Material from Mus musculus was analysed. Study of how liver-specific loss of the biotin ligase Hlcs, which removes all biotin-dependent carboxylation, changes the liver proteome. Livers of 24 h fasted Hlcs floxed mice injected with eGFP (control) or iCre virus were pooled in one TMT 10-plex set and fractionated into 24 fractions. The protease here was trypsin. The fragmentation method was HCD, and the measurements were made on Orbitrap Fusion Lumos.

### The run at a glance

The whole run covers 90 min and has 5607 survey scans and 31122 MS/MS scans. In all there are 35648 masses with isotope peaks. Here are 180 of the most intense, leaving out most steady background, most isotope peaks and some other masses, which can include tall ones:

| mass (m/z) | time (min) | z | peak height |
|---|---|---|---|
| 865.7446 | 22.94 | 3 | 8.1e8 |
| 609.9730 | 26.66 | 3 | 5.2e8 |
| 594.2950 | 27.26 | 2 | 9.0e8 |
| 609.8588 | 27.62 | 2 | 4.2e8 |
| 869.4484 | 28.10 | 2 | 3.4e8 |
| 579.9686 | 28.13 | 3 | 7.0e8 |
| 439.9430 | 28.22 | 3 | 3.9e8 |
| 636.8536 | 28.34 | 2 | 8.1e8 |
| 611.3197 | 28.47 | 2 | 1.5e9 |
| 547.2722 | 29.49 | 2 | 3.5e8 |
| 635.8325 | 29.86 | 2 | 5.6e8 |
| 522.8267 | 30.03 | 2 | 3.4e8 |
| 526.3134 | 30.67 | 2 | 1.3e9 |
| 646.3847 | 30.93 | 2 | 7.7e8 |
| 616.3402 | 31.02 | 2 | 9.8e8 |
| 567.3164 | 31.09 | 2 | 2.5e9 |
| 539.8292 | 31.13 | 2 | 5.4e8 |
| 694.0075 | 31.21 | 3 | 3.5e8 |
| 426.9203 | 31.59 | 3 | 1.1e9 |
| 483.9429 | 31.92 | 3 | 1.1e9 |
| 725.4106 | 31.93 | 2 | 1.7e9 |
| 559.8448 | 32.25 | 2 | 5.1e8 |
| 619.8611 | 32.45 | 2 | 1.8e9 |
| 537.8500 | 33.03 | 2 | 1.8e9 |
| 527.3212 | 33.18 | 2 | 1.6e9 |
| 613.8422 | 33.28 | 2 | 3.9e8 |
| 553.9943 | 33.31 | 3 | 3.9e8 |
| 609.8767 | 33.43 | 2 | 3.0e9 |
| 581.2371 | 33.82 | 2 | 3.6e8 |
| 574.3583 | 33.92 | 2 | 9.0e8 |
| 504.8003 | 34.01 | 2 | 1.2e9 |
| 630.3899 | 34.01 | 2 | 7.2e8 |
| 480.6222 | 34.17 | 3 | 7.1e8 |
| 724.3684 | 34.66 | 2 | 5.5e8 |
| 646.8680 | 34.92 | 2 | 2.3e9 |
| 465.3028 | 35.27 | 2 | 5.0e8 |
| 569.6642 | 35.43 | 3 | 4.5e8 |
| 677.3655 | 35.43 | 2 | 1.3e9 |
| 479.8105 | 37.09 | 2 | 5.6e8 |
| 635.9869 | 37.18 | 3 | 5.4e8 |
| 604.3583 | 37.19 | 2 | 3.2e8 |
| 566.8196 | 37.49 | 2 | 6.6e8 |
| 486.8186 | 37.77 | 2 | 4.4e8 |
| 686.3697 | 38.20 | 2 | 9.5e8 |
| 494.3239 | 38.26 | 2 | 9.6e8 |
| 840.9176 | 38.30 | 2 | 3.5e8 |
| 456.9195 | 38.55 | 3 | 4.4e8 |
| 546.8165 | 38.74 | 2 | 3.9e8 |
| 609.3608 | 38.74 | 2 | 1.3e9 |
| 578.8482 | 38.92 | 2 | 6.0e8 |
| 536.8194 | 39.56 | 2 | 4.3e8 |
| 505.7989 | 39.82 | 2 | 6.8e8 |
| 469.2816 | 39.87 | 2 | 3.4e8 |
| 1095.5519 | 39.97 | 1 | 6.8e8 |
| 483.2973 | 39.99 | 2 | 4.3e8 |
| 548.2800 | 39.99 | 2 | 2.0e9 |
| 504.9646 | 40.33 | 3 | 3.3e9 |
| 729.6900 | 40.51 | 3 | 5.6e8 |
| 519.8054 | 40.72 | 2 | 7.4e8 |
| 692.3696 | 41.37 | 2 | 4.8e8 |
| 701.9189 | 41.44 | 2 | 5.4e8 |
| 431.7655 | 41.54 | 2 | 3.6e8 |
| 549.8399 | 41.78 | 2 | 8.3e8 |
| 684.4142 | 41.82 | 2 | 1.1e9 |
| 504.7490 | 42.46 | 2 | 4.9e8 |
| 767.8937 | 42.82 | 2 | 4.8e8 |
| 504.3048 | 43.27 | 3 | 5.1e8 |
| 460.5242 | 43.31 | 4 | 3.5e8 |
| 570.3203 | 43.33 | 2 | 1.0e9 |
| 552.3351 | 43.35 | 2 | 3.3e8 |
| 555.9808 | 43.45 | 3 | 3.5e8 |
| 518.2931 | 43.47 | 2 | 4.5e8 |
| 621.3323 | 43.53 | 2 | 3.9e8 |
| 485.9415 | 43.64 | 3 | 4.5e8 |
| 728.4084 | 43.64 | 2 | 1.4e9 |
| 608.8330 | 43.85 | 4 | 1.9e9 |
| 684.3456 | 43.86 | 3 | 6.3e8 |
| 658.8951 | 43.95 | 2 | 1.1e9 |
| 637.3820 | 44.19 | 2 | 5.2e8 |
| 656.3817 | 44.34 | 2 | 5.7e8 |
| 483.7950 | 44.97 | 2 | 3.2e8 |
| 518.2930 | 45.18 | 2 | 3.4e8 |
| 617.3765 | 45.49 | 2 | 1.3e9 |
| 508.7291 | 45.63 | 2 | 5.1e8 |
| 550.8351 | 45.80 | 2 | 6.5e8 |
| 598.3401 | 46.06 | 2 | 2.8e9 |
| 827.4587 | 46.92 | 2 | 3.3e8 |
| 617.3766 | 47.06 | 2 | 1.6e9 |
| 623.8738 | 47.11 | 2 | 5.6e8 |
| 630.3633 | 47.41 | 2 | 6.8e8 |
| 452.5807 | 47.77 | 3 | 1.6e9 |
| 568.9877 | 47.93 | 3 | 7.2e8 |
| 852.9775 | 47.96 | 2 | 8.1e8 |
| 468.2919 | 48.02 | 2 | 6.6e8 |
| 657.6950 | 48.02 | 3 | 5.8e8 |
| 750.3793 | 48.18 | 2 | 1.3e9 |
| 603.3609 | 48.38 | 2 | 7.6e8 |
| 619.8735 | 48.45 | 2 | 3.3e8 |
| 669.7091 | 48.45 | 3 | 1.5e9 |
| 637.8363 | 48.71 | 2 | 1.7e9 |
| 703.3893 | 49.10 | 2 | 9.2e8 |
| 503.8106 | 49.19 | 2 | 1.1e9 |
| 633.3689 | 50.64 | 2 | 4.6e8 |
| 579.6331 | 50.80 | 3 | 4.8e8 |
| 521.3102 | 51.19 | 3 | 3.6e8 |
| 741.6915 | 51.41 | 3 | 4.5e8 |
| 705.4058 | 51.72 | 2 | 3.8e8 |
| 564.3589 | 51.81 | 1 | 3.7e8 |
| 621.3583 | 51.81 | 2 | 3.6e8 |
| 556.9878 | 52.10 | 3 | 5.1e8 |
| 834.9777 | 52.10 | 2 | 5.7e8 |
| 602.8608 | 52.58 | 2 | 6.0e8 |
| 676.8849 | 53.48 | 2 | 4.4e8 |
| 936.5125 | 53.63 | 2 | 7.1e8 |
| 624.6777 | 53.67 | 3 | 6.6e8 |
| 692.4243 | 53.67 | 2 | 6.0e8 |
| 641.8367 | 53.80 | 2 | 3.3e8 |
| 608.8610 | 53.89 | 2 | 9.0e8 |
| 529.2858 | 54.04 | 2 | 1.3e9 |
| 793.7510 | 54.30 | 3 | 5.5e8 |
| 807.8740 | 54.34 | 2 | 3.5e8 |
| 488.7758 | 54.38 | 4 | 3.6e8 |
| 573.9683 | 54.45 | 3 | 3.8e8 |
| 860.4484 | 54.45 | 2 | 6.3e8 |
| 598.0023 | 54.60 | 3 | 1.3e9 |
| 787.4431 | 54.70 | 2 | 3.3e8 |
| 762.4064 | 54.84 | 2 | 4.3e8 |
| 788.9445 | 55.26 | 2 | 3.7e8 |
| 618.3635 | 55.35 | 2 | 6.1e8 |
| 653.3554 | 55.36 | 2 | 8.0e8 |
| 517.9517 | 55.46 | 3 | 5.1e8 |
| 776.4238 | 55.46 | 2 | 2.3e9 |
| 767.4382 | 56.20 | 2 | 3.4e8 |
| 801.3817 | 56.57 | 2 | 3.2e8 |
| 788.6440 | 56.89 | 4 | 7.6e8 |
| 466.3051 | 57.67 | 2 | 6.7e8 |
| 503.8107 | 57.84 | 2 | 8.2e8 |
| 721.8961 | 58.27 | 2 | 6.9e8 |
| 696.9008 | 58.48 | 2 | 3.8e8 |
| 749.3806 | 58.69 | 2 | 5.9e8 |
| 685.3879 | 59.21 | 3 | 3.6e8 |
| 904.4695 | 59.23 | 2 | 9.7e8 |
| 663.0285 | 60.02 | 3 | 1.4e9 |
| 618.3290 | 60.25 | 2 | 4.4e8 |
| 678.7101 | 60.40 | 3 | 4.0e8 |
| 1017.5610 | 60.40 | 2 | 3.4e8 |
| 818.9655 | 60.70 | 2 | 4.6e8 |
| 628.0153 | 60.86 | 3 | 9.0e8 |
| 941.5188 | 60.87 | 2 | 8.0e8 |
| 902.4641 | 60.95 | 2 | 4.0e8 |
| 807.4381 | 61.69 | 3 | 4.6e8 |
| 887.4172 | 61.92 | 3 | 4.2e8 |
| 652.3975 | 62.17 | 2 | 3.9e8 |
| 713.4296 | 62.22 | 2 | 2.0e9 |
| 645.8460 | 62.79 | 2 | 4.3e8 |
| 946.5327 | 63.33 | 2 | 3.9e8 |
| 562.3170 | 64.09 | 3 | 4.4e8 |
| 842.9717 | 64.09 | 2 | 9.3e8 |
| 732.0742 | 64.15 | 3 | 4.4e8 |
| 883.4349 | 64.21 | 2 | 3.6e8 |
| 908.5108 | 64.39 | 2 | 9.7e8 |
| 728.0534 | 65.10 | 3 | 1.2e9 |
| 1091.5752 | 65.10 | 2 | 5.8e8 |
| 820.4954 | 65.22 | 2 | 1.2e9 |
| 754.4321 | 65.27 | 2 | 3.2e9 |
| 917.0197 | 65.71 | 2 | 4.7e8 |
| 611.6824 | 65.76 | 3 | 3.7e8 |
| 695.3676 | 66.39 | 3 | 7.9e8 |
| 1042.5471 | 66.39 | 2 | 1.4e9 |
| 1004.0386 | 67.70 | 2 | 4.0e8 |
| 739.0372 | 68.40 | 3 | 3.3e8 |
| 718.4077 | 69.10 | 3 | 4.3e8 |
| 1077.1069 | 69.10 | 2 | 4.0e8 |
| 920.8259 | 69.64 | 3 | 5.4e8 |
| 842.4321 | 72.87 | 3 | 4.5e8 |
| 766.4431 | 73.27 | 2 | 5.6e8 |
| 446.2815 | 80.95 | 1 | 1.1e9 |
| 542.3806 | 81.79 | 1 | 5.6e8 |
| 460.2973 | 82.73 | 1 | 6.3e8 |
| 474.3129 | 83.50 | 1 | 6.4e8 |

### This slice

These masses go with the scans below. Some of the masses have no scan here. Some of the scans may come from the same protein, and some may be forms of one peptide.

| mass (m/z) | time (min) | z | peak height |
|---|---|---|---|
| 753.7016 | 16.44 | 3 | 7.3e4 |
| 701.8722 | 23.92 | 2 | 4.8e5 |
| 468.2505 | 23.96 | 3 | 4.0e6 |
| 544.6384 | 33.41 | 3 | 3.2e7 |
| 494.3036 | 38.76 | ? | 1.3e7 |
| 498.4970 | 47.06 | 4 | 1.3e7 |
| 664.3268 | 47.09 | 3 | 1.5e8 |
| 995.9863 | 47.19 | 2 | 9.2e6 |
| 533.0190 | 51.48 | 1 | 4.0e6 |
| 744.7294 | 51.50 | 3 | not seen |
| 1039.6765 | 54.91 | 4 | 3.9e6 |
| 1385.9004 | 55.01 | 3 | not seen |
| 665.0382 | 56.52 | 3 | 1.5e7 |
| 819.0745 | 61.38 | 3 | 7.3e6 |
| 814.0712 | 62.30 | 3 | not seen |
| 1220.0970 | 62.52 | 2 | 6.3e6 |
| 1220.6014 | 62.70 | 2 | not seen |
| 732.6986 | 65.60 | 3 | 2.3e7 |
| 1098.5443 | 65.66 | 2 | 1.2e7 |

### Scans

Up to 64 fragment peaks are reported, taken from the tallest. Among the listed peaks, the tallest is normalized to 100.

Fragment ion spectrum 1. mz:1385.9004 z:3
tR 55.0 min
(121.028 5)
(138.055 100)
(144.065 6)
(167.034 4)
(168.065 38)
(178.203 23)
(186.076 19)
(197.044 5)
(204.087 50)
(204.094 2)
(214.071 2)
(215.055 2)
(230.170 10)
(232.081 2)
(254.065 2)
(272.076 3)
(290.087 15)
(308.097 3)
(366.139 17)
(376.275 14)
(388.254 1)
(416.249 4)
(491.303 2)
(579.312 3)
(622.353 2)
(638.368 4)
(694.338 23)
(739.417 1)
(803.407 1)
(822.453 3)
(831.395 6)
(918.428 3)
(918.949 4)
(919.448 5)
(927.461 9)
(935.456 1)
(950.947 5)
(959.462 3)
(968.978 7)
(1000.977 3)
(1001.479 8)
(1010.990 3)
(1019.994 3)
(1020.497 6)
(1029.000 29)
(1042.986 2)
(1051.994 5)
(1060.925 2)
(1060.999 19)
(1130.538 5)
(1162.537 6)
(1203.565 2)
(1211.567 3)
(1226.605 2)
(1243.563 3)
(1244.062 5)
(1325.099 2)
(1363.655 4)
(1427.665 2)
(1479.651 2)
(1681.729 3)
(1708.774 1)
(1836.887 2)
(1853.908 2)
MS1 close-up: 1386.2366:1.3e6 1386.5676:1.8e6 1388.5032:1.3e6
Best match: (tmt)-WYDHSN(HexNAc4Hex5NeuGc2)M(ox)TFDK(tmt) selected as M+1 90%
Source protein: CD302 antigen (Cd302, Q9DCG2)
What each peak is: 138.06 = HexNAc fragment | 144.07 = HexNAc fragment | 168.07 = HexNAc-2H2O | 186.08 = HexNAc-H2O | 204.09 = HexNAc | 230.17 = cleaved tag | 290.09 = NeuGc-H2O | 308.10 = NeuGc | 366.14 = HexHexNAc | 376.28 = y1+ | 388.25 = a1+ | 416.25 = b1+ | 491.30 = y2+ | 579.31 = b2+ | 638.37 = y3+ | 694.34 = b3+ | 739.42 = y4+ | 803.41 = a4+ | 822.45 = y5-CH4SO+ | 831.40 = b4+ | 918.43 = b5+ | 959.46 = Y0++ | 1061.00 = Y1++ | 1162.54 = Y2++ | 1243.56 = Y3++ | 1244.06 = Y3++ 13C

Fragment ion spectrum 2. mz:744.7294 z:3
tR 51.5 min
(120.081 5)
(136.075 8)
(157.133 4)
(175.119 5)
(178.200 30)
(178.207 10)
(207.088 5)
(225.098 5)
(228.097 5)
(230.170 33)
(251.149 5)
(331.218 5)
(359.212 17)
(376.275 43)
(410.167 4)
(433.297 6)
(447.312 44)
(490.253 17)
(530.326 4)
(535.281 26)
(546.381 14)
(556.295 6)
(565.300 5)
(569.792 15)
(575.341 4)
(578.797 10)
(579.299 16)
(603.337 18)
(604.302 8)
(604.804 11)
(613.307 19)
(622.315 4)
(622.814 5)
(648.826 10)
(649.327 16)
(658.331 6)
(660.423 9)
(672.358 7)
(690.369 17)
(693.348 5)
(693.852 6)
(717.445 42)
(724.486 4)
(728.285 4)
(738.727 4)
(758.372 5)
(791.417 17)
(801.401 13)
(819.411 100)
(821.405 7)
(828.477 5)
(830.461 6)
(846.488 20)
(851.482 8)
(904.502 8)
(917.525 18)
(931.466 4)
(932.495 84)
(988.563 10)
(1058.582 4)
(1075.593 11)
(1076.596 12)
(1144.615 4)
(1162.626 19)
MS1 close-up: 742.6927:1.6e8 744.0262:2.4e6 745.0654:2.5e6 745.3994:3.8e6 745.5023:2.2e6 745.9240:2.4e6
Best match: (tmt)-EMISELHSSAAEGNVAK(tmt) selected as M+1 99%
Source protein: NAD-capped RNA hydrolase NUDT12 (Nudt12, Q9DCN1)
What each peak is: 207.09 = internal-HS-H2O | 225.10 = internal-HS | 230.17 = cleaved tag | 251.15 = internal-LH | 331.22 = a1+ | 359.21 = b1+ | 376.28 = y1+ | 447.31 = y2+ | 490.25 = b2+ | 535.28 = b7++ | 546.38 = y3+ | 569.79 = b8-H2O++ | 575.34 = a3+ | 578.80 = b8++ | 579.30 = b8++ 13C | 603.34 = b3+ | 613.31 = b9-H2O++ | 622.32 = b9++ | 622.81 = b9++ 13C | 648.83 = b10-H2O++ | 649.33 = b10-H2O++ 13C | 660.42 = y4+ | 672.36 = b4-H2O+ | 690.37 = b4+ | 693.35 = b11++ | 693.85 = b11++ 13C | 717.45 = y5+ | 738.73 = p-NH3+++ | 791.42 = a5+ | 801.40 = b5-H2O+ | 819.41 = b5+ | 828.48 = y6-H2O+ | 846.49 = y6+ | 904.50 = a6+ | 917.53 = y7+ | 932.50 = b6+ | 988.56 = y8+ | 1075.59 = y9+ | 1076.60 = y9+ 13C | 1144.62 = y10-H2O+ | 1162.63 = y10+

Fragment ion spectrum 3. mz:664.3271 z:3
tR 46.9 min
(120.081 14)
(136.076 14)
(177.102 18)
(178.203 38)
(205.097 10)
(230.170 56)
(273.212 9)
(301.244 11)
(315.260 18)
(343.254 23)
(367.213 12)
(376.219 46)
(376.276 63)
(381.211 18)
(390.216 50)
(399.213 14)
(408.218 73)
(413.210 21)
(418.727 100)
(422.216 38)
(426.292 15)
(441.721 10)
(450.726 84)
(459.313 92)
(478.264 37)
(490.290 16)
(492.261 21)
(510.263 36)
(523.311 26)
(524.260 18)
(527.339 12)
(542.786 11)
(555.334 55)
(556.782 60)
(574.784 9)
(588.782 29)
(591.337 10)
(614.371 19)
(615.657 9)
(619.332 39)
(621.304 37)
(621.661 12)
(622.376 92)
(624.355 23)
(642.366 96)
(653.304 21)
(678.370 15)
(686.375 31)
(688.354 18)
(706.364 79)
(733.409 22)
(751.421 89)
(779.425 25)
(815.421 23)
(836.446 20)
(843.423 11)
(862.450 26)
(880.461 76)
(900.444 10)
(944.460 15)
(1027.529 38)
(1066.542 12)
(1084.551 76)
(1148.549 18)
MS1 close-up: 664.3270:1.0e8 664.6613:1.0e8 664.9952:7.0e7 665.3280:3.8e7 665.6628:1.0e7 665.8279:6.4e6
Best match: (tmt)-LM(ox)ESHGFEEYM(ox)K(tmt) 99%
Source protein: Fatty acid-binding protein 5 (Fabp5, Q05816)
What each peak is: 120.08 = imm F | 136.08 = imm Y | 230.17 = cleaved tag | 315.26 = a1+ | 343.25 = b1+ | 376.28 = y1+ | 413.21 = b5-H2O++ | 422.22 = b5++ | 426.29 = b2-CH4SO+ | 441.72 = b6-H2O++ | 450.73 = b6++ | 459.31 = y2-CH4SO+ | 490.29 = b2+ | 523.31 = y2+ | 524.26 = b7++ | 555.33 = b3-CH4SO+ | 574.78 = y7++ | 588.78 = b8++ | 591.34 = a3+ | 619.33 = b3+ | 622.38 = y3-CH4SO+ | 642.37 = b4-CH4SO+ | 653.30 = b9++ | 678.37 = a4+ | 686.38 = y3+ | 688.35 = b4-H2O+ | 706.36 = b4+ | 751.42 = y4-CH4SO+ | 779.43 = b5-CH4SO+ | 815.42 = y4+ | 836.45 = b6-CH4SO+ | 843.42 = b5+ | 880.46 = y5-CH4SO+ | 900.44 = b6+ | 944.46 = y5+ | 1027.53 = y6-CH4SO+ | 1084.55 = y7-CH4SO+ | 1148.55 = y7+

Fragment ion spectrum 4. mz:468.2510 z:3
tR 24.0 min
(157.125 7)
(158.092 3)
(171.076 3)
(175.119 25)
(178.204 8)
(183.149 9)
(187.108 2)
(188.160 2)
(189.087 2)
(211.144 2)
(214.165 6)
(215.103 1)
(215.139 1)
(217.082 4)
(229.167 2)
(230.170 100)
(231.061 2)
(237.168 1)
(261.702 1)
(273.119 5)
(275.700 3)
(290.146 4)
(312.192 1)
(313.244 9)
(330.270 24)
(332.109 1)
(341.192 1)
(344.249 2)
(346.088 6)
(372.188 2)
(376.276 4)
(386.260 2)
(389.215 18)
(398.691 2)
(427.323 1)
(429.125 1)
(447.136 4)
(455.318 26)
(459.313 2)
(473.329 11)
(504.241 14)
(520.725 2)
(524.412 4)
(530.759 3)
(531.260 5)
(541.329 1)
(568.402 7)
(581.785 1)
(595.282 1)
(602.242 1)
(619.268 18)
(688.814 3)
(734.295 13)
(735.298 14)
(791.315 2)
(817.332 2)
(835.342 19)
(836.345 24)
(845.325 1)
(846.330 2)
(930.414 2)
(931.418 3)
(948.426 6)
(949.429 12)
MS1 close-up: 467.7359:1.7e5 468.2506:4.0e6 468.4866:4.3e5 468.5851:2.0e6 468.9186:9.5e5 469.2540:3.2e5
Best match: K(tmt)PITDDDVDR 95%
Source protein: Coatomer subunit beta (Copb1, Q9JIF7)
What each peak is: 158.09 = y1-NH3+ | 175.12 = y1+ | 183.15 = internal-PI-CO | 187.11 = internal-DV-CO | 189.09 = internal-TD-CO | 211.14 = internal-PI | 215.10 = internal-DV | 215.14 = internal-IT | 217.08 = internal-TD | 230.17 = cleaved tag | 231.06 = internal-DD | 273.12 = y2-NH3+ | 275.70 = b3-H2O++ | 290.15 = y2+ | 312.19 = internal-PIT | 330.27 = a1+ | 332.11 = internal-TDD | 346.09 = internal-DDD | 372.19 = y3-NH3+ | 389.22 = y3+ | 427.32 = a2+ | 447.14 = internal-TDDD | 455.32 = b2+ | 504.24 = y4+ | 568.40 = b3+ | 602.24 = y5-NH3+ | 619.27 = y5+ | 734.30 = y6+ | 817.33 = y7-H2O+ | 835.34 = y7+ | 930.41 = y8-H2O+ | 948.43 = y8+

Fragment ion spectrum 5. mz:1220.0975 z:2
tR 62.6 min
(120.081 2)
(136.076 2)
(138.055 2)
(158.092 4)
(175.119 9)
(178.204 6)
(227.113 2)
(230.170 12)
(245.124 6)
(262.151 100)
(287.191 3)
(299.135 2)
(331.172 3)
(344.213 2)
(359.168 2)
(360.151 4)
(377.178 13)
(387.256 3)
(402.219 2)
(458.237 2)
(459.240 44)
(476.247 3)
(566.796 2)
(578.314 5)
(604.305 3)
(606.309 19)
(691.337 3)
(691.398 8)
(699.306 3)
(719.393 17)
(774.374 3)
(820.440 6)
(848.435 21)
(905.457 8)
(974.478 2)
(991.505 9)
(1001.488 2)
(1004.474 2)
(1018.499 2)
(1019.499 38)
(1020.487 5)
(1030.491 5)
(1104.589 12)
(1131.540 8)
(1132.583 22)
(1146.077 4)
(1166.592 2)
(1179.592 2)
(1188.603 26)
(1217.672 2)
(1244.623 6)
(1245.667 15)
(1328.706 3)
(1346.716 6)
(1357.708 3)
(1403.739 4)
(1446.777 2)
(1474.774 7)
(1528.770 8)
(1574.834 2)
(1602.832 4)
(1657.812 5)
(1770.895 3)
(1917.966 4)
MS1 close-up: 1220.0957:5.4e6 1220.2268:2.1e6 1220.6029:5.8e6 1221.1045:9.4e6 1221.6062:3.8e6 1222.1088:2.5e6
Best match: (tmt)-GGDFLEGNIITGAQM(ox)SQVNSR 90%
Source protein: Peroxisomal acyl-coenzyme A oxidase 1 (Acox1, Q9R0H0)
What each peak is: 120.08 = imm F | 158.09 = y1-NH3+ | 175.12 = y1+ | 230.17 = cleaved tag | 245.12 = y2-NH3+ | 262.15 = y2+ | 287.19 = b1+ | 344.21 = b2+ | 359.17 = y3-NH3+ | 458.24 = y4-NH3+ | 459.24 = b3+ | 578.31 = a4+ | 606.31 = b4+ | 691.40 = a5+ | 719.39 = b5+ | 820.44 = a6+ | 848.44 = b6+ | 905.46 = b7+ | 991.51 = a8+ | 1001.49 = b8-H2O+ | 1019.50 = b8+ | 1104.59 = a9+ | 1132.58 = b9+ | 1217.67 = a10+ | 1245.67 = b10+ | 1328.71 = b11-H2O+ | 1346.72 = b11+ | 1403.74 = b12+ | 1446.78 = a13+ | 1474.77 = b13+ | 1574.83 = a14+ | 1602.83 = b14+

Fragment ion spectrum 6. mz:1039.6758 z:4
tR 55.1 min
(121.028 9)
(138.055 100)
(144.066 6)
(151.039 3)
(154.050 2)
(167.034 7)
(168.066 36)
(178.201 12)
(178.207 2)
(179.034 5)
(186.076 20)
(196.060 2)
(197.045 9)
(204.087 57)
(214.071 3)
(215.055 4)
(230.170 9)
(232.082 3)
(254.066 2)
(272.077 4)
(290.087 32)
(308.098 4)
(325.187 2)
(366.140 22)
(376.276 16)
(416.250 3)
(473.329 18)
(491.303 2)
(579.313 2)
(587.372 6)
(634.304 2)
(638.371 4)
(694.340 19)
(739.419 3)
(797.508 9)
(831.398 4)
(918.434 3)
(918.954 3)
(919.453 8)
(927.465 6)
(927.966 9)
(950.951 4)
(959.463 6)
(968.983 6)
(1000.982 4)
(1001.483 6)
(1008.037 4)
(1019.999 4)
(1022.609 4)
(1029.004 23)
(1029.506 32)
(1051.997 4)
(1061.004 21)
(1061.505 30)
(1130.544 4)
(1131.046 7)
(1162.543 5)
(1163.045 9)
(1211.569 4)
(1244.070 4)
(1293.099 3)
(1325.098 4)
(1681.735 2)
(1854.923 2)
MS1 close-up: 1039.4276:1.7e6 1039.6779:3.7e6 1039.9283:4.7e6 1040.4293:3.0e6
Best match: (tmt)-WYDHSN(HexNAc4Hex5NeuGc2)M(ox)TFDK(tmt) selected as M+1 90%
Source protein: CD302 antigen (Cd302, Q9DCG2)
What each peak is: 138.06 = HexNAc fragment | 144.07 = HexNAc fragment | 168.07 = HexNAc-2H2O | 186.08 = HexNAc-H2O | 204.09 = HexNAc | 230.17 = cleaved tag | 290.09 = NeuGc-H2O | 308.10 = NeuGc | 366.14 = HexHexNAc | 376.28 = y1+ | 416.25 = b1+ | 491.30 = y2+ | 579.31 = b2+ | 638.37 = y3+ | 694.34 = b3+ | 739.42 = y4+ | 831.40 = b4+ | 918.43 = b5+ | 959.46 = Y0++ | 1061.00 = Y1++ | 1061.51 = Y1++ 13C | 1162.54 = Y2++ | 1163.05 = Y2++ 13C

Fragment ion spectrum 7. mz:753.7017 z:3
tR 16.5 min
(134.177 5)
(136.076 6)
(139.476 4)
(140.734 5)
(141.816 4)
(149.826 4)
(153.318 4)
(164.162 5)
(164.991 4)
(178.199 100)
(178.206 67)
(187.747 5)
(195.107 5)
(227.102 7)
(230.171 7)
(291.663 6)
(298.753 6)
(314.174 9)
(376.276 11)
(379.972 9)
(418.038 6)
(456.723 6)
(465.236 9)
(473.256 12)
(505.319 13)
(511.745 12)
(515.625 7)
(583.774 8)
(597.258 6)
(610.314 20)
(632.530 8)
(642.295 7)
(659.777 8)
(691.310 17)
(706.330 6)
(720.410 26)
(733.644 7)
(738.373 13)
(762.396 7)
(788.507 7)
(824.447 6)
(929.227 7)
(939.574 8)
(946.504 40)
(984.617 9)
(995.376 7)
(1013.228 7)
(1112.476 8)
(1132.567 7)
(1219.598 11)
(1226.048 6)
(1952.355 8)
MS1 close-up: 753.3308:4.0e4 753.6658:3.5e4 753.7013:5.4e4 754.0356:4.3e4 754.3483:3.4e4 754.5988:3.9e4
Best match: (tmt)-QDHQSSQSGEPESQEK(tmt) 99%
Source protein: Pre-mRNA-splicing factor 38B (Prpf38b, Q80SY5)
What each peak is: 230.17 = cleaved tag | 376.28 = y1+ | 456.72 = b6++ | 473.26 = b2+ | 505.32 = y2+ | 511.75 = b7-H2O++ | 583.77 = b9-H2O++ | 610.31 = b3+ | 720.41 = y4+ | 738.37 = b4+ | 946.50 = y6+ | 1132.57 = y8+ | 1219.60 = y9+

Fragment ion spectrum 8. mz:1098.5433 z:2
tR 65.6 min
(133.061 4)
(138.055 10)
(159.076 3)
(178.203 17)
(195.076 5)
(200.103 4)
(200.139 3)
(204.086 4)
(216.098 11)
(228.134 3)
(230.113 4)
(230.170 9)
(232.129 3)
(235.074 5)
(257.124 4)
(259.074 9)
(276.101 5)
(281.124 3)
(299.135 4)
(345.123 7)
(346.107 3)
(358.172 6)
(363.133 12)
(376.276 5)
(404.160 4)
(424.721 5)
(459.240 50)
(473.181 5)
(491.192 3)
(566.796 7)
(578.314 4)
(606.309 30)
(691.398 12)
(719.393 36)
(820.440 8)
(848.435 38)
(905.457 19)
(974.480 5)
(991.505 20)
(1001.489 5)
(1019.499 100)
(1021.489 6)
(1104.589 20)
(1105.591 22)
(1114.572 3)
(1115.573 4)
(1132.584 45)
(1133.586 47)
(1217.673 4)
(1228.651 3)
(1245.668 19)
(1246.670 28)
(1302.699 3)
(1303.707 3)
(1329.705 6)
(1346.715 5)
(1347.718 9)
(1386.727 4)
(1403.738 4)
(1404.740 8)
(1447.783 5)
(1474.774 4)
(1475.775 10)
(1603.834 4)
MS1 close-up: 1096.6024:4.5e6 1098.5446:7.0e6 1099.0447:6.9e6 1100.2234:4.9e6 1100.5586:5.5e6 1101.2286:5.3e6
Against scan 5, this peptide measures about 243.11 Da lighter. Recurring here: that scan's b6+, b7+, b8+, b9+, b10+, b11+, b12+ and b13+.
Best match: (tmt)-GGDFLEGNIITGAQM(ox)SQVN 99%
Source protein: Peroxisomal acyl-coenzyme A oxidase 1 (Acox1, Q9R0H0)
What each peak is: 133.06 = y1+ | 159.08 = internal-TG | 200.10 = internal-AQ | 200.14 = internal-NI-CO | 216.10 = internal-SQ | 228.13 = internal-NI | 230.11 = internal-TGA | 230.17 = cleaved tag | 232.13 = y2+ | 235.07 = internal-M(ox)S | 257.12 = internal-GAQ | 276.10 = internal-QM(ox) | 345.12 = internal-QM(ox)S-H2O | 358.17 = internal-TGAQ | 363.13 = internal-QM(ox)S | 404.16 = internal-GAQM(ox) | 459.24 = b3+ | 491.19 = internal-QM(ox)SQ | 578.31 = a4+ | 606.31 = b4+ | 691.40 = a5+ | 719.39 = b5+ | 820.44 = a6+ | 848.44 = b6+ | 905.46 = b7+ | 991.51 = a8+ | 1001.49 = b8-H2O+ | 1019.50 = b8+ | 1104.59 = a9+ | 1105.59 = a9+ 13C | 1114.57 = b9-H2O+ | 1115.57 = b9-H2O+ 13C | 1132.58 = b9+ | 1133.59 = b9+ 13C | 1217.67 = a10+ | 1228.65 = b10-NH3+ | 1245.67 = b10+ | 1246.67 = b10+ 13C | 1346.72 = b11+ | 1403.74 = b12+ | 1474.77 = b13+

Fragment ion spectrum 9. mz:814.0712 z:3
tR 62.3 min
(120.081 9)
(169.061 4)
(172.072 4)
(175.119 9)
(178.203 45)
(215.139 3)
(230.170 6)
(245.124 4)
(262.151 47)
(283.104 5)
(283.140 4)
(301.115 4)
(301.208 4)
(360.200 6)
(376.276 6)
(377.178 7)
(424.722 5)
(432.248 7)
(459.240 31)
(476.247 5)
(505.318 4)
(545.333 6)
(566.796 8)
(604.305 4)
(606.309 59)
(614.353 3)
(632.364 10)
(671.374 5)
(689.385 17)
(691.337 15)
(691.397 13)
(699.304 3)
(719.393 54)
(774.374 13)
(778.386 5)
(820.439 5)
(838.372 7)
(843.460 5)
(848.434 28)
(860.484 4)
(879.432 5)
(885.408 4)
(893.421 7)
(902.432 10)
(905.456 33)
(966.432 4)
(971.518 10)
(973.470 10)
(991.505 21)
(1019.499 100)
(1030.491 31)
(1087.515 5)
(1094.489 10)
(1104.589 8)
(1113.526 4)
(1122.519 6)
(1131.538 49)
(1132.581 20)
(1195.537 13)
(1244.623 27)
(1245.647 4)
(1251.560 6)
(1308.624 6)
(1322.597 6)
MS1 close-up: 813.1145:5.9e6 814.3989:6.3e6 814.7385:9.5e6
Relative to scan 5, this peptide measures about 1.01 Da heavier. Recurring here: that scan's b4+, b5+, b6+, b7+, b8+, b9+, y1+ and y2+.
Best match: (tmt)-GGDFLEGNIITGAQM(ox)SQVN(deam)SR 99%
Source protein: Peroxisomal acyl-coenzyme A oxidase 1 (Acox1, Q9R0H0)
What each peak is: 120.08 = imm F | 172.07 = internal-GN | 175.12 = y1+ | 215.14 = internal-IT | 230.17 = cleaved tag | 245.12 = y2-NH3+ | 262.15 = y2+ | 283.10 = internal-EGN-H2O | 301.12 = internal-EGN | 377.18 = y3+ | 459.24 = b3+ | 476.25 = y4+ | 604.31 = y5+ | 606.31 = b4+ | 691.34 = y6+ | 691.40 = a5+ | 719.39 = b5+ | 774.37 = y7-CH4SO+ | 820.44 = a6+ | 838.37 = y7+ | 848.43 = b6+ | 902.43 = y8-CH4SO+ | 905.46 = b7+ | 966.43 = y8+ | 973.47 = y9-CH4SO+ | 991.51 = a8+ | 1019.50 = b8+ | 1030.49 = y10-CH4SO+ | 1094.49 = y10+ | 1104.59 = a9+ | 1131.54 = y11-CH4SO+ | 1132.58 = b9+ | 1195.54 = y11+ | 1244.62 = y12-CH4SO+ | 1308.62 = y12+

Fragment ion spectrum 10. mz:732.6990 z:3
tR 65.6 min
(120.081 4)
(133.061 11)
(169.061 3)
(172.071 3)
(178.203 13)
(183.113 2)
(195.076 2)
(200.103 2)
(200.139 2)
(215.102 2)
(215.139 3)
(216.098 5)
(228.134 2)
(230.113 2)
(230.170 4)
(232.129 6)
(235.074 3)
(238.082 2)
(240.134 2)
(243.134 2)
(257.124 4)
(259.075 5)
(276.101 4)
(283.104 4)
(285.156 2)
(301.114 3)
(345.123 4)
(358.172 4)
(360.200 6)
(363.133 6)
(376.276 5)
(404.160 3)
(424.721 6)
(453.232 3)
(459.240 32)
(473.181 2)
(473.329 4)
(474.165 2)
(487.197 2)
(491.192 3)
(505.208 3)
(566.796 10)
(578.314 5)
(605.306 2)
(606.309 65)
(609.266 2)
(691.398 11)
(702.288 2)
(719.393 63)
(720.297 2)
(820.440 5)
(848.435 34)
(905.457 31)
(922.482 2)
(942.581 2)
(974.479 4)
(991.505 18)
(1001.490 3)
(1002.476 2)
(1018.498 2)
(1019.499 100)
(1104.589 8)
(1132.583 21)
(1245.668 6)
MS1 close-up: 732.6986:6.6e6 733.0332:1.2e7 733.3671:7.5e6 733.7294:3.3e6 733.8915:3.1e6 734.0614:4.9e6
The same neutral mass as scan 8, at another charge and at about the same time. Shared peaks include scan 8's b5+, b6+, b7+, b8+, b9+, b10+, y1+ and y2+.
Best match: (tmt)-GGDFLEGNIITGAQM(ox)SQVN 99%
Source protein: Peroxisomal acyl-coenzyme A oxidase 1 (Acox1, Q9R0H0)
What each peak is: 120.08 = imm F | 133.06 = y1+ | 172.07 = internal-GN | 200.10 = internal-AQ | 200.14 = internal-NI-CO | 215.10 = y2-NH3+ | 215.14 = internal-IT | 216.10 = internal-SQ | 228.13 = internal-NI | 230.11 = internal-TGA | 230.17 = cleaved tag | 232.13 = y2+ | 235.07 = internal-M(ox)S | 243.13 = internal-LE | 257.12 = internal-GAQ | 276.10 = internal-QM(ox) | 283.10 = internal-EGN-H2O | 285.16 = internal-GNI | 301.11 = internal-EGN | 345.12 = internal-QM(ox)S-H2O | 358.17 = internal-TGAQ | 363.13 = internal-QM(ox)S | 404.16 = internal-GAQM(ox) | 459.24 = b3+ | 491.19 = internal-QM(ox)SQ | 578.31 = a4+ | 606.31 = b4+ | 691.40 = a5+ | 719.39 = b5+ | 820.44 = a6+ | 848.44 = b6+ | 905.46 = b7+ | 991.51 = a8+ | 1001.49 = b8-H2O+ | 1002.48 = b8-NH3+ | 1019.50 = b8+ | 1104.59 = a9+ | 1132.58 = b9+ | 1245.67 = b10+

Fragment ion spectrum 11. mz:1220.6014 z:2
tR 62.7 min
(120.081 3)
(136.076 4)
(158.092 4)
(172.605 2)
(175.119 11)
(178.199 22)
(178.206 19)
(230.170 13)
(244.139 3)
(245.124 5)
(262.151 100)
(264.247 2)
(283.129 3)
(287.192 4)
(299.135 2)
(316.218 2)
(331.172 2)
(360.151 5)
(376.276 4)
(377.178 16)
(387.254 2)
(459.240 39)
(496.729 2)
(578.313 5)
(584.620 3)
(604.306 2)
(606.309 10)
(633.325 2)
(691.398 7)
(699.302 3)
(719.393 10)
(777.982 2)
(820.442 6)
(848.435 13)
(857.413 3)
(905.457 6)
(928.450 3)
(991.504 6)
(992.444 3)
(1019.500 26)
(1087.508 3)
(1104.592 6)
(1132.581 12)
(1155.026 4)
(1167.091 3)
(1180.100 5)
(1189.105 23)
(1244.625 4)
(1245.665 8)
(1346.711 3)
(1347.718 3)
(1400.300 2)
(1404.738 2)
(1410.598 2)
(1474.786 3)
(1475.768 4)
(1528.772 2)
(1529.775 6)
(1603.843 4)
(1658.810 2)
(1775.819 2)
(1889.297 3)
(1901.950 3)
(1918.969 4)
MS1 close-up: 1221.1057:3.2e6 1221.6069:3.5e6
The same neutral mass as scan 9, at another charge and at about the same time. Recurring here: that scan's b6+, b7+, b8+, b9+, y1+, y2+, y3+ and y5+.
Best match: (tmt)-GGDFLEGNIITGAQM(ox)SQVN(deam)SR 99%
Source protein: Peroxisomal acyl-coenzyme A oxidase 1 (Acox1, Q9R0H0)
What each peak is: 120.08 = imm F | 158.09 = y1-NH3+ | 175.12 = y1+ | 230.17 = cleaved tag | 244.14 = y2-H2O+ | 245.12 = y2-NH3+ | 262.15 = y2+ | 287.19 = b1+ | 316.22 = a2+ | 360.15 = y3-NH3+ | 377.18 = y3+ | 459.24 = b3+ | 578.31 = a4+ | 604.31 = y5+ | 606.31 = b4+ | 691.40 = a5+ | 719.39 = b5+ | 820.44 = a6+ | 848.44 = b6+ | 905.46 = b7+ | 991.50 = a8+ | 1019.50 = b8+ | 1104.59 = a9+ | 1132.58 = b9+ | 1244.63 = y12-CH4SO+ | 1245.67 = b10+ | 1346.71 = b11+ | 1347.72 = b11+ 13C | 1474.79 = b13+ | 1528.77 = y15-CH4SO+

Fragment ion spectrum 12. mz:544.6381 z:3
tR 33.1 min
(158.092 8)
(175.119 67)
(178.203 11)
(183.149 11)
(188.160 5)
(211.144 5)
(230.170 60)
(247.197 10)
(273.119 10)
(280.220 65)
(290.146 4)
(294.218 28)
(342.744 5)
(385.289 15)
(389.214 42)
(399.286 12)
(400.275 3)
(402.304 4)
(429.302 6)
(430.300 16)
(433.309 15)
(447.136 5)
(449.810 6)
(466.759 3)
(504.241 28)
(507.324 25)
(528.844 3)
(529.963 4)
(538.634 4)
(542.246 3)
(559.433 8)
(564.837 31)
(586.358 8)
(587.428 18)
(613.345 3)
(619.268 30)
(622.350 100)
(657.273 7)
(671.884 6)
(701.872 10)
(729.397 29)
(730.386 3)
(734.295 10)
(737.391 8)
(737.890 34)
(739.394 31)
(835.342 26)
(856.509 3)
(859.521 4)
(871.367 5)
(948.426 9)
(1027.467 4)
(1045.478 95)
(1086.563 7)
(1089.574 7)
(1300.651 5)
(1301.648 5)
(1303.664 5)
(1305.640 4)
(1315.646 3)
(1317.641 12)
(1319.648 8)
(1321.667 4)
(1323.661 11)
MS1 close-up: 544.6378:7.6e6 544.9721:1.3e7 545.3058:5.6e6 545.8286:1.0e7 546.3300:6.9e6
Against scan 4, the neutral mass is about 229.16 Da heavier. Shared peaks include scan 4's y1+, y2+, y3+, y4+, y5+, y6+, y7+ and y8+.
Best match: (tmt)-K(tmt)PITDDDVDR 99%
Source protein: Coatomer subunit beta (Copb1, Q9JIF7)
What each peak is: 158.09 = y1-NH3+ | 175.12 = y1+ | 183.15 = internal-PI-CO | 211.14 = internal-PI | 230.17 = cleaved tag | 273.12 = y2-NH3+ | 290.15 = y2+ | 294.22 = b1++ | 342.74 = b2++ | 389.21 = y3+ | 399.29 = b3++ | 447.14 = internal-TDDD | 449.81 = b4++ | 504.24 = y4+ | 507.32 = b5++ | 538.63 = p-H2O+++ | 542.25 = internal-PITDD | 559.43 = a1+ | 564.84 = b6++ | 587.43 = b1+ | 613.35 = b7-H2O++ | 619.27 = y5+ | 622.35 = b7++ | 657.27 = internal-PITDDD | 671.88 = b8++ | 729.40 = b9++ | 734.30 = y6+ | 835.34 = y7+ | 948.43 = y8+ | 1027.47 = y9-H2O+ | 1045.48 = y9+

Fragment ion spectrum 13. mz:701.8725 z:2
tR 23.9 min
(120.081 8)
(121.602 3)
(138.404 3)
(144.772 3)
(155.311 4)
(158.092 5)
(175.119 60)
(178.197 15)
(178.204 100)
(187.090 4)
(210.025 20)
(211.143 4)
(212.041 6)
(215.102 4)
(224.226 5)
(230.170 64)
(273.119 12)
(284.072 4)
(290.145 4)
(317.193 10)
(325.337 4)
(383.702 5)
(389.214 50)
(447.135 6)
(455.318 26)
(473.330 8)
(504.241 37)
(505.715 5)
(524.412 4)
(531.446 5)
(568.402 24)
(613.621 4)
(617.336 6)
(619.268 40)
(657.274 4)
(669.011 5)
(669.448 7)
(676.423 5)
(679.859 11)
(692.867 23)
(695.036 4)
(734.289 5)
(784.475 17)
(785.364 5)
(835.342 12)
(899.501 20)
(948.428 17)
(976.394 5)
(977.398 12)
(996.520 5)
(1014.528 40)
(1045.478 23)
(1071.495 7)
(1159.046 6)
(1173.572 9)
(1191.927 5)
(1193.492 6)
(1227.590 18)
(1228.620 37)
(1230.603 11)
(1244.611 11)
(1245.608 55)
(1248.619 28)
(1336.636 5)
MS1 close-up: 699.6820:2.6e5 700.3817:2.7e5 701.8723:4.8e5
Same neutral mass as scan 4, in a different charge state and at about the same time. Recurring here: scan 4's y1+, y2+, y3+, y4+, y5+, y6+, y7+ and y8+.
Best match: K(tmt)PITDDDVDR 98%
Source protein: Coatomer subunit beta (Copb1, Q9JIF7)
What each peak is: 158.09 = y1-NH3+ | 175.12 = y1+ | 211.14 = internal-PI | 215.10 = internal-DV | 230.17 = cleaved tag | 273.12 = y2-NH3+ | 290.15 = y2+ | 389.21 = y3+ | 447.14 = internal-TDDD | 455.32 = b2+ | 504.24 = y4+ | 568.40 = b3+ | 619.27 = y5+ | 657.27 = internal-PITDDD | 669.45 = b4+ | 692.87 = p-H2O++ | 734.29 = y6+ | 784.48 = b5+ | 835.34 = y7+ | 899.50 = b6+ | 948.43 = y8+ | 996.52 = b7-H2O+ | 1014.53 = b7+ | 1045.48 = y9+ | 1228.62 = b9+

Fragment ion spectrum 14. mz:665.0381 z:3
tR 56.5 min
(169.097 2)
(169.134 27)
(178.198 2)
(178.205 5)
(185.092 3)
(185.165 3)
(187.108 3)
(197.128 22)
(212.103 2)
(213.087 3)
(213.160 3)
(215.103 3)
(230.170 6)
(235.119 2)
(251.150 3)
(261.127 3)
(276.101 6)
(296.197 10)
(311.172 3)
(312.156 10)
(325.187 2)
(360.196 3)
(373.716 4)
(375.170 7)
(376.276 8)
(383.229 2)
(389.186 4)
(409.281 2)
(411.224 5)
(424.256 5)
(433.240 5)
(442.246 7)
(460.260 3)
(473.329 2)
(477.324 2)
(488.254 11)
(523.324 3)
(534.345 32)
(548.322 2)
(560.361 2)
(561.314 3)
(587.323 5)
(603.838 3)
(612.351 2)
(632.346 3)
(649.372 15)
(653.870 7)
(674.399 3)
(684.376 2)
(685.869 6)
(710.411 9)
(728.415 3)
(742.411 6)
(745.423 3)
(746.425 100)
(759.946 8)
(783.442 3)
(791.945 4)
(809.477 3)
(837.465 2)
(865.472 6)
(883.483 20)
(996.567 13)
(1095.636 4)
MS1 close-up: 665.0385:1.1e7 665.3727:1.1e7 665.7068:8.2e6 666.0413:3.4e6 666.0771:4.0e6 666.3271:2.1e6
Best match: VDPVVIM(ox)QVIHPDGTK(tmt) 99%
Source protein: NAD-capped RNA hydrolase NUDT12 (Nudt12, Q9DCN1)
What each peak is: 169.13 = internal-PV-CO | 185.09 = internal-DP-CO | 185.17 = internal-VI-CO | 187.11 = a2+ | 197.13 = internal-PV | 213.09 = internal-DP | 213.16 = internal-VI | 215.10 = b2+ | 230.17 = cleaved tag | 235.12 = internal-HP | 251.15 = internal-IH | 261.13 = internal-IM(ox) | 276.10 = internal-M(ox)Q | 296.20 = internal-PVV | 312.16 = b3+ | 325.19 = y4++ | 360.20 = internal-VIM(ox) | 373.72 = y5++ | 375.17 = internal-M(ox)QV | 376.28 = y1+ | 383.23 = a4+ | 389.19 = internal-IM(ox)Q | 409.28 = internal-PVVI | 411.22 = b4+ | 433.24 = y6-H2O++ | 442.25 = y6++ | 477.32 = y2+ | 488.25 = internal-VIM(ox)Q | 534.35 = y3+ | 548.32 = y8++ | 603.84 = y9-NH3++ | 612.35 = y9++ | 632.35 = y4-NH3+ | 649.37 = y4+ | 653.87 = y10-CH4SO++ | 684.38 = internal-PVVIM(ox)Q | 685.87 = y10++ | 710.41 = y11-CH4SO++ | 728.42 = y5-H2O+ | 742.41 = y11++ | 746.43 = y5+ | 759.95 = y12-CH4SO++ | 791.95 = y12++ | 865.47 = y6-H2O+ | 883.48 = y6+ | 996.57 = y7+ | 1095.64 = y8+

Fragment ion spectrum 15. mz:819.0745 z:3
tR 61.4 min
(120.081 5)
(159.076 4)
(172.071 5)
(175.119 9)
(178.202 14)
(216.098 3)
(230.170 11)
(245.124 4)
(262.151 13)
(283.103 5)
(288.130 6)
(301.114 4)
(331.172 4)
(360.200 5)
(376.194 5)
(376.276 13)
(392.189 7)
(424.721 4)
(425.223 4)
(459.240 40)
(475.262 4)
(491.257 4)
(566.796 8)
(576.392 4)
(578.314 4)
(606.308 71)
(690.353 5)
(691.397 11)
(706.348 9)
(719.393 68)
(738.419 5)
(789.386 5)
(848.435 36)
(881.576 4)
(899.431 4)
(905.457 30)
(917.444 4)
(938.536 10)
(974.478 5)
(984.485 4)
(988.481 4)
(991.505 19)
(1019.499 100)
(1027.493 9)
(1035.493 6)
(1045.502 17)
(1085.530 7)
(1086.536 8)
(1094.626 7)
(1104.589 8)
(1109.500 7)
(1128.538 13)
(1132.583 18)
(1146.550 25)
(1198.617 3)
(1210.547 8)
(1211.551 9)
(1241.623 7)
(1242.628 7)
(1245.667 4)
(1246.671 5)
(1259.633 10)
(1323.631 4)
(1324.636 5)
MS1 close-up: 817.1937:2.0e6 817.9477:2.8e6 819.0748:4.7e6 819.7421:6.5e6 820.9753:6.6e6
Compared with scan 5, this peptide measures about 16.02 Da heavier. The peaks in common include that scan's b5+, b6+, b7+, b8+, b9+, b10+, y1+ and y2+.
Best match: (tmt)-GGDFLEGNIITGAQM(diox)SQVNSR 90%
Source protein: Peroxisomal acyl-coenzyme A oxidase 1 (Acox1, Q9R0H0)
What each peak is: 120.08 = imm F | 159.08 = internal-TG | 172.07 = internal-GN | 175.12 = y1+ | 216.10 = internal-SQ | 230.17 = cleaved tag | 245.12 = y2-NH3+ | 262.15 = y2+ | 283.10 = internal-EGN-H2O | 301.11 = internal-EGN | 376.19 = y3+ | 459.24 = b3+ | 475.26 = y4+ | 578.31 = a4+ | 606.31 = b4+ | 690.35 = y6+ | 691.40 = a5+ | 719.39 = b5+ | 848.44 = b6+ | 905.46 = b7+ | 991.51 = a8+ | 1019.50 = b8+ | 1104.59 = a9+ | 1109.50 = y10+ | 1132.58 = b9+ | 1210.55 = y11+ | 1211.55 = y11+ 13C | 1245.67 = b10+ | 1246.67 = b10+ 13C | 1323.63 = y12+ | 1324.64 = y12+ 13C

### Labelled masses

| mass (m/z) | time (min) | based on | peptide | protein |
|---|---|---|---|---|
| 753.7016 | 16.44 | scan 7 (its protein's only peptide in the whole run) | (tmt)-QDHQSSQSGEPESQEK(tmt) | Prpf38b (rests on one peptide) |
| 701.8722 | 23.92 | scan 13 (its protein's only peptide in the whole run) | K(tmt)PITDDDVDR | Copb1 (rests on one peptide) |
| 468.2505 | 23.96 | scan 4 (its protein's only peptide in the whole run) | K(tmt)PITDDDVDR | Copb1 (rests on one peptide) |
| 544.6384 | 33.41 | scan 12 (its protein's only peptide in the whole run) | (tmt)-K(tmt)PITDDDVDR | Copb1 (rests on one peptide) |
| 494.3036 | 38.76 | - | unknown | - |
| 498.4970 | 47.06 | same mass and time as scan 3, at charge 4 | (tmt)-LM(ox)ESHGFEEYM(ox)K(tmt) | Fabp5 |
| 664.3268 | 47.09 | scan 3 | (tmt)-LM(ox)ESHGFEEYM(ox)K(tmt) | Fabp5 |
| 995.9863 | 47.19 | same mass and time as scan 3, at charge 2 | (tmt)-LM(ox)ESHGFEEYM(ox)K(tmt) | Fabp5 |
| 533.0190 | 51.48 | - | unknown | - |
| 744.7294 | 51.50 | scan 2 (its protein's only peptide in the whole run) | (tmt)-EMISELHSSAAEGNVAK(tmt) selected as M+1 | Nudt12 (rests on one peptide) |
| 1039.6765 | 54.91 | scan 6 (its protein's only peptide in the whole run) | (tmt)-WYDHSN(HexNAc4Hex5NeuGc2)M(ox)TFDK(tmt) selected as M+1 | Cd302 (rests on one peptide) |
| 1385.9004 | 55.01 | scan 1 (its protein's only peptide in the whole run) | (tmt)-WYDHSN(HexNAc4Hex5NeuGc2)M(ox)TFDK(tmt) selected as M+1 | Cd302 (rests on one peptide) |
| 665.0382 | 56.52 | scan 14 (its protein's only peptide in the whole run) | VDPVVIM(ox)QVIHPDGTK(tmt) | Nudt12 (rests on one peptide) |
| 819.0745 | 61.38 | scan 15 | (tmt)-GGDFLEGNIITGAQM(diox)SQVNSR | Acox1 |
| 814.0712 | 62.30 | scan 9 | (tmt)-GGDFLEGNIITGAQM(ox)SQVN(deam)SR | Acox1 |
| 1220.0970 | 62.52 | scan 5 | (tmt)-GGDFLEGNIITGAQM(ox)SQVNSR | Acox1 |
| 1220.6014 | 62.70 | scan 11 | (tmt)-GGDFLEGNIITGAQM(ox)SQVN(deam)SR | Acox1 |
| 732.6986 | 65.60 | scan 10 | (tmt)-GGDFLEGNIITGAQM(ox)SQVN | Acox1 |
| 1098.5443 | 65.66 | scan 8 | (tmt)-GGDFLEGNIITGAQM(ox)SQVN | Acox1 |

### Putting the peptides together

- Scans 2 and 14: 2 peptides of NAD-capped RNA hydrolase NUDT12 (Nudt12, Q9DCN1). These scans cover residues 11-27 and 321-336 of its 462 residues.
- Scans 5, 8, 9, 10, 11 and 15: 2 peptides of Peroxisomal acyl-coenzyme A oxidase 1 (Acox1, Q9R0H0). These scans cover residues 571-591 of its 661 residues.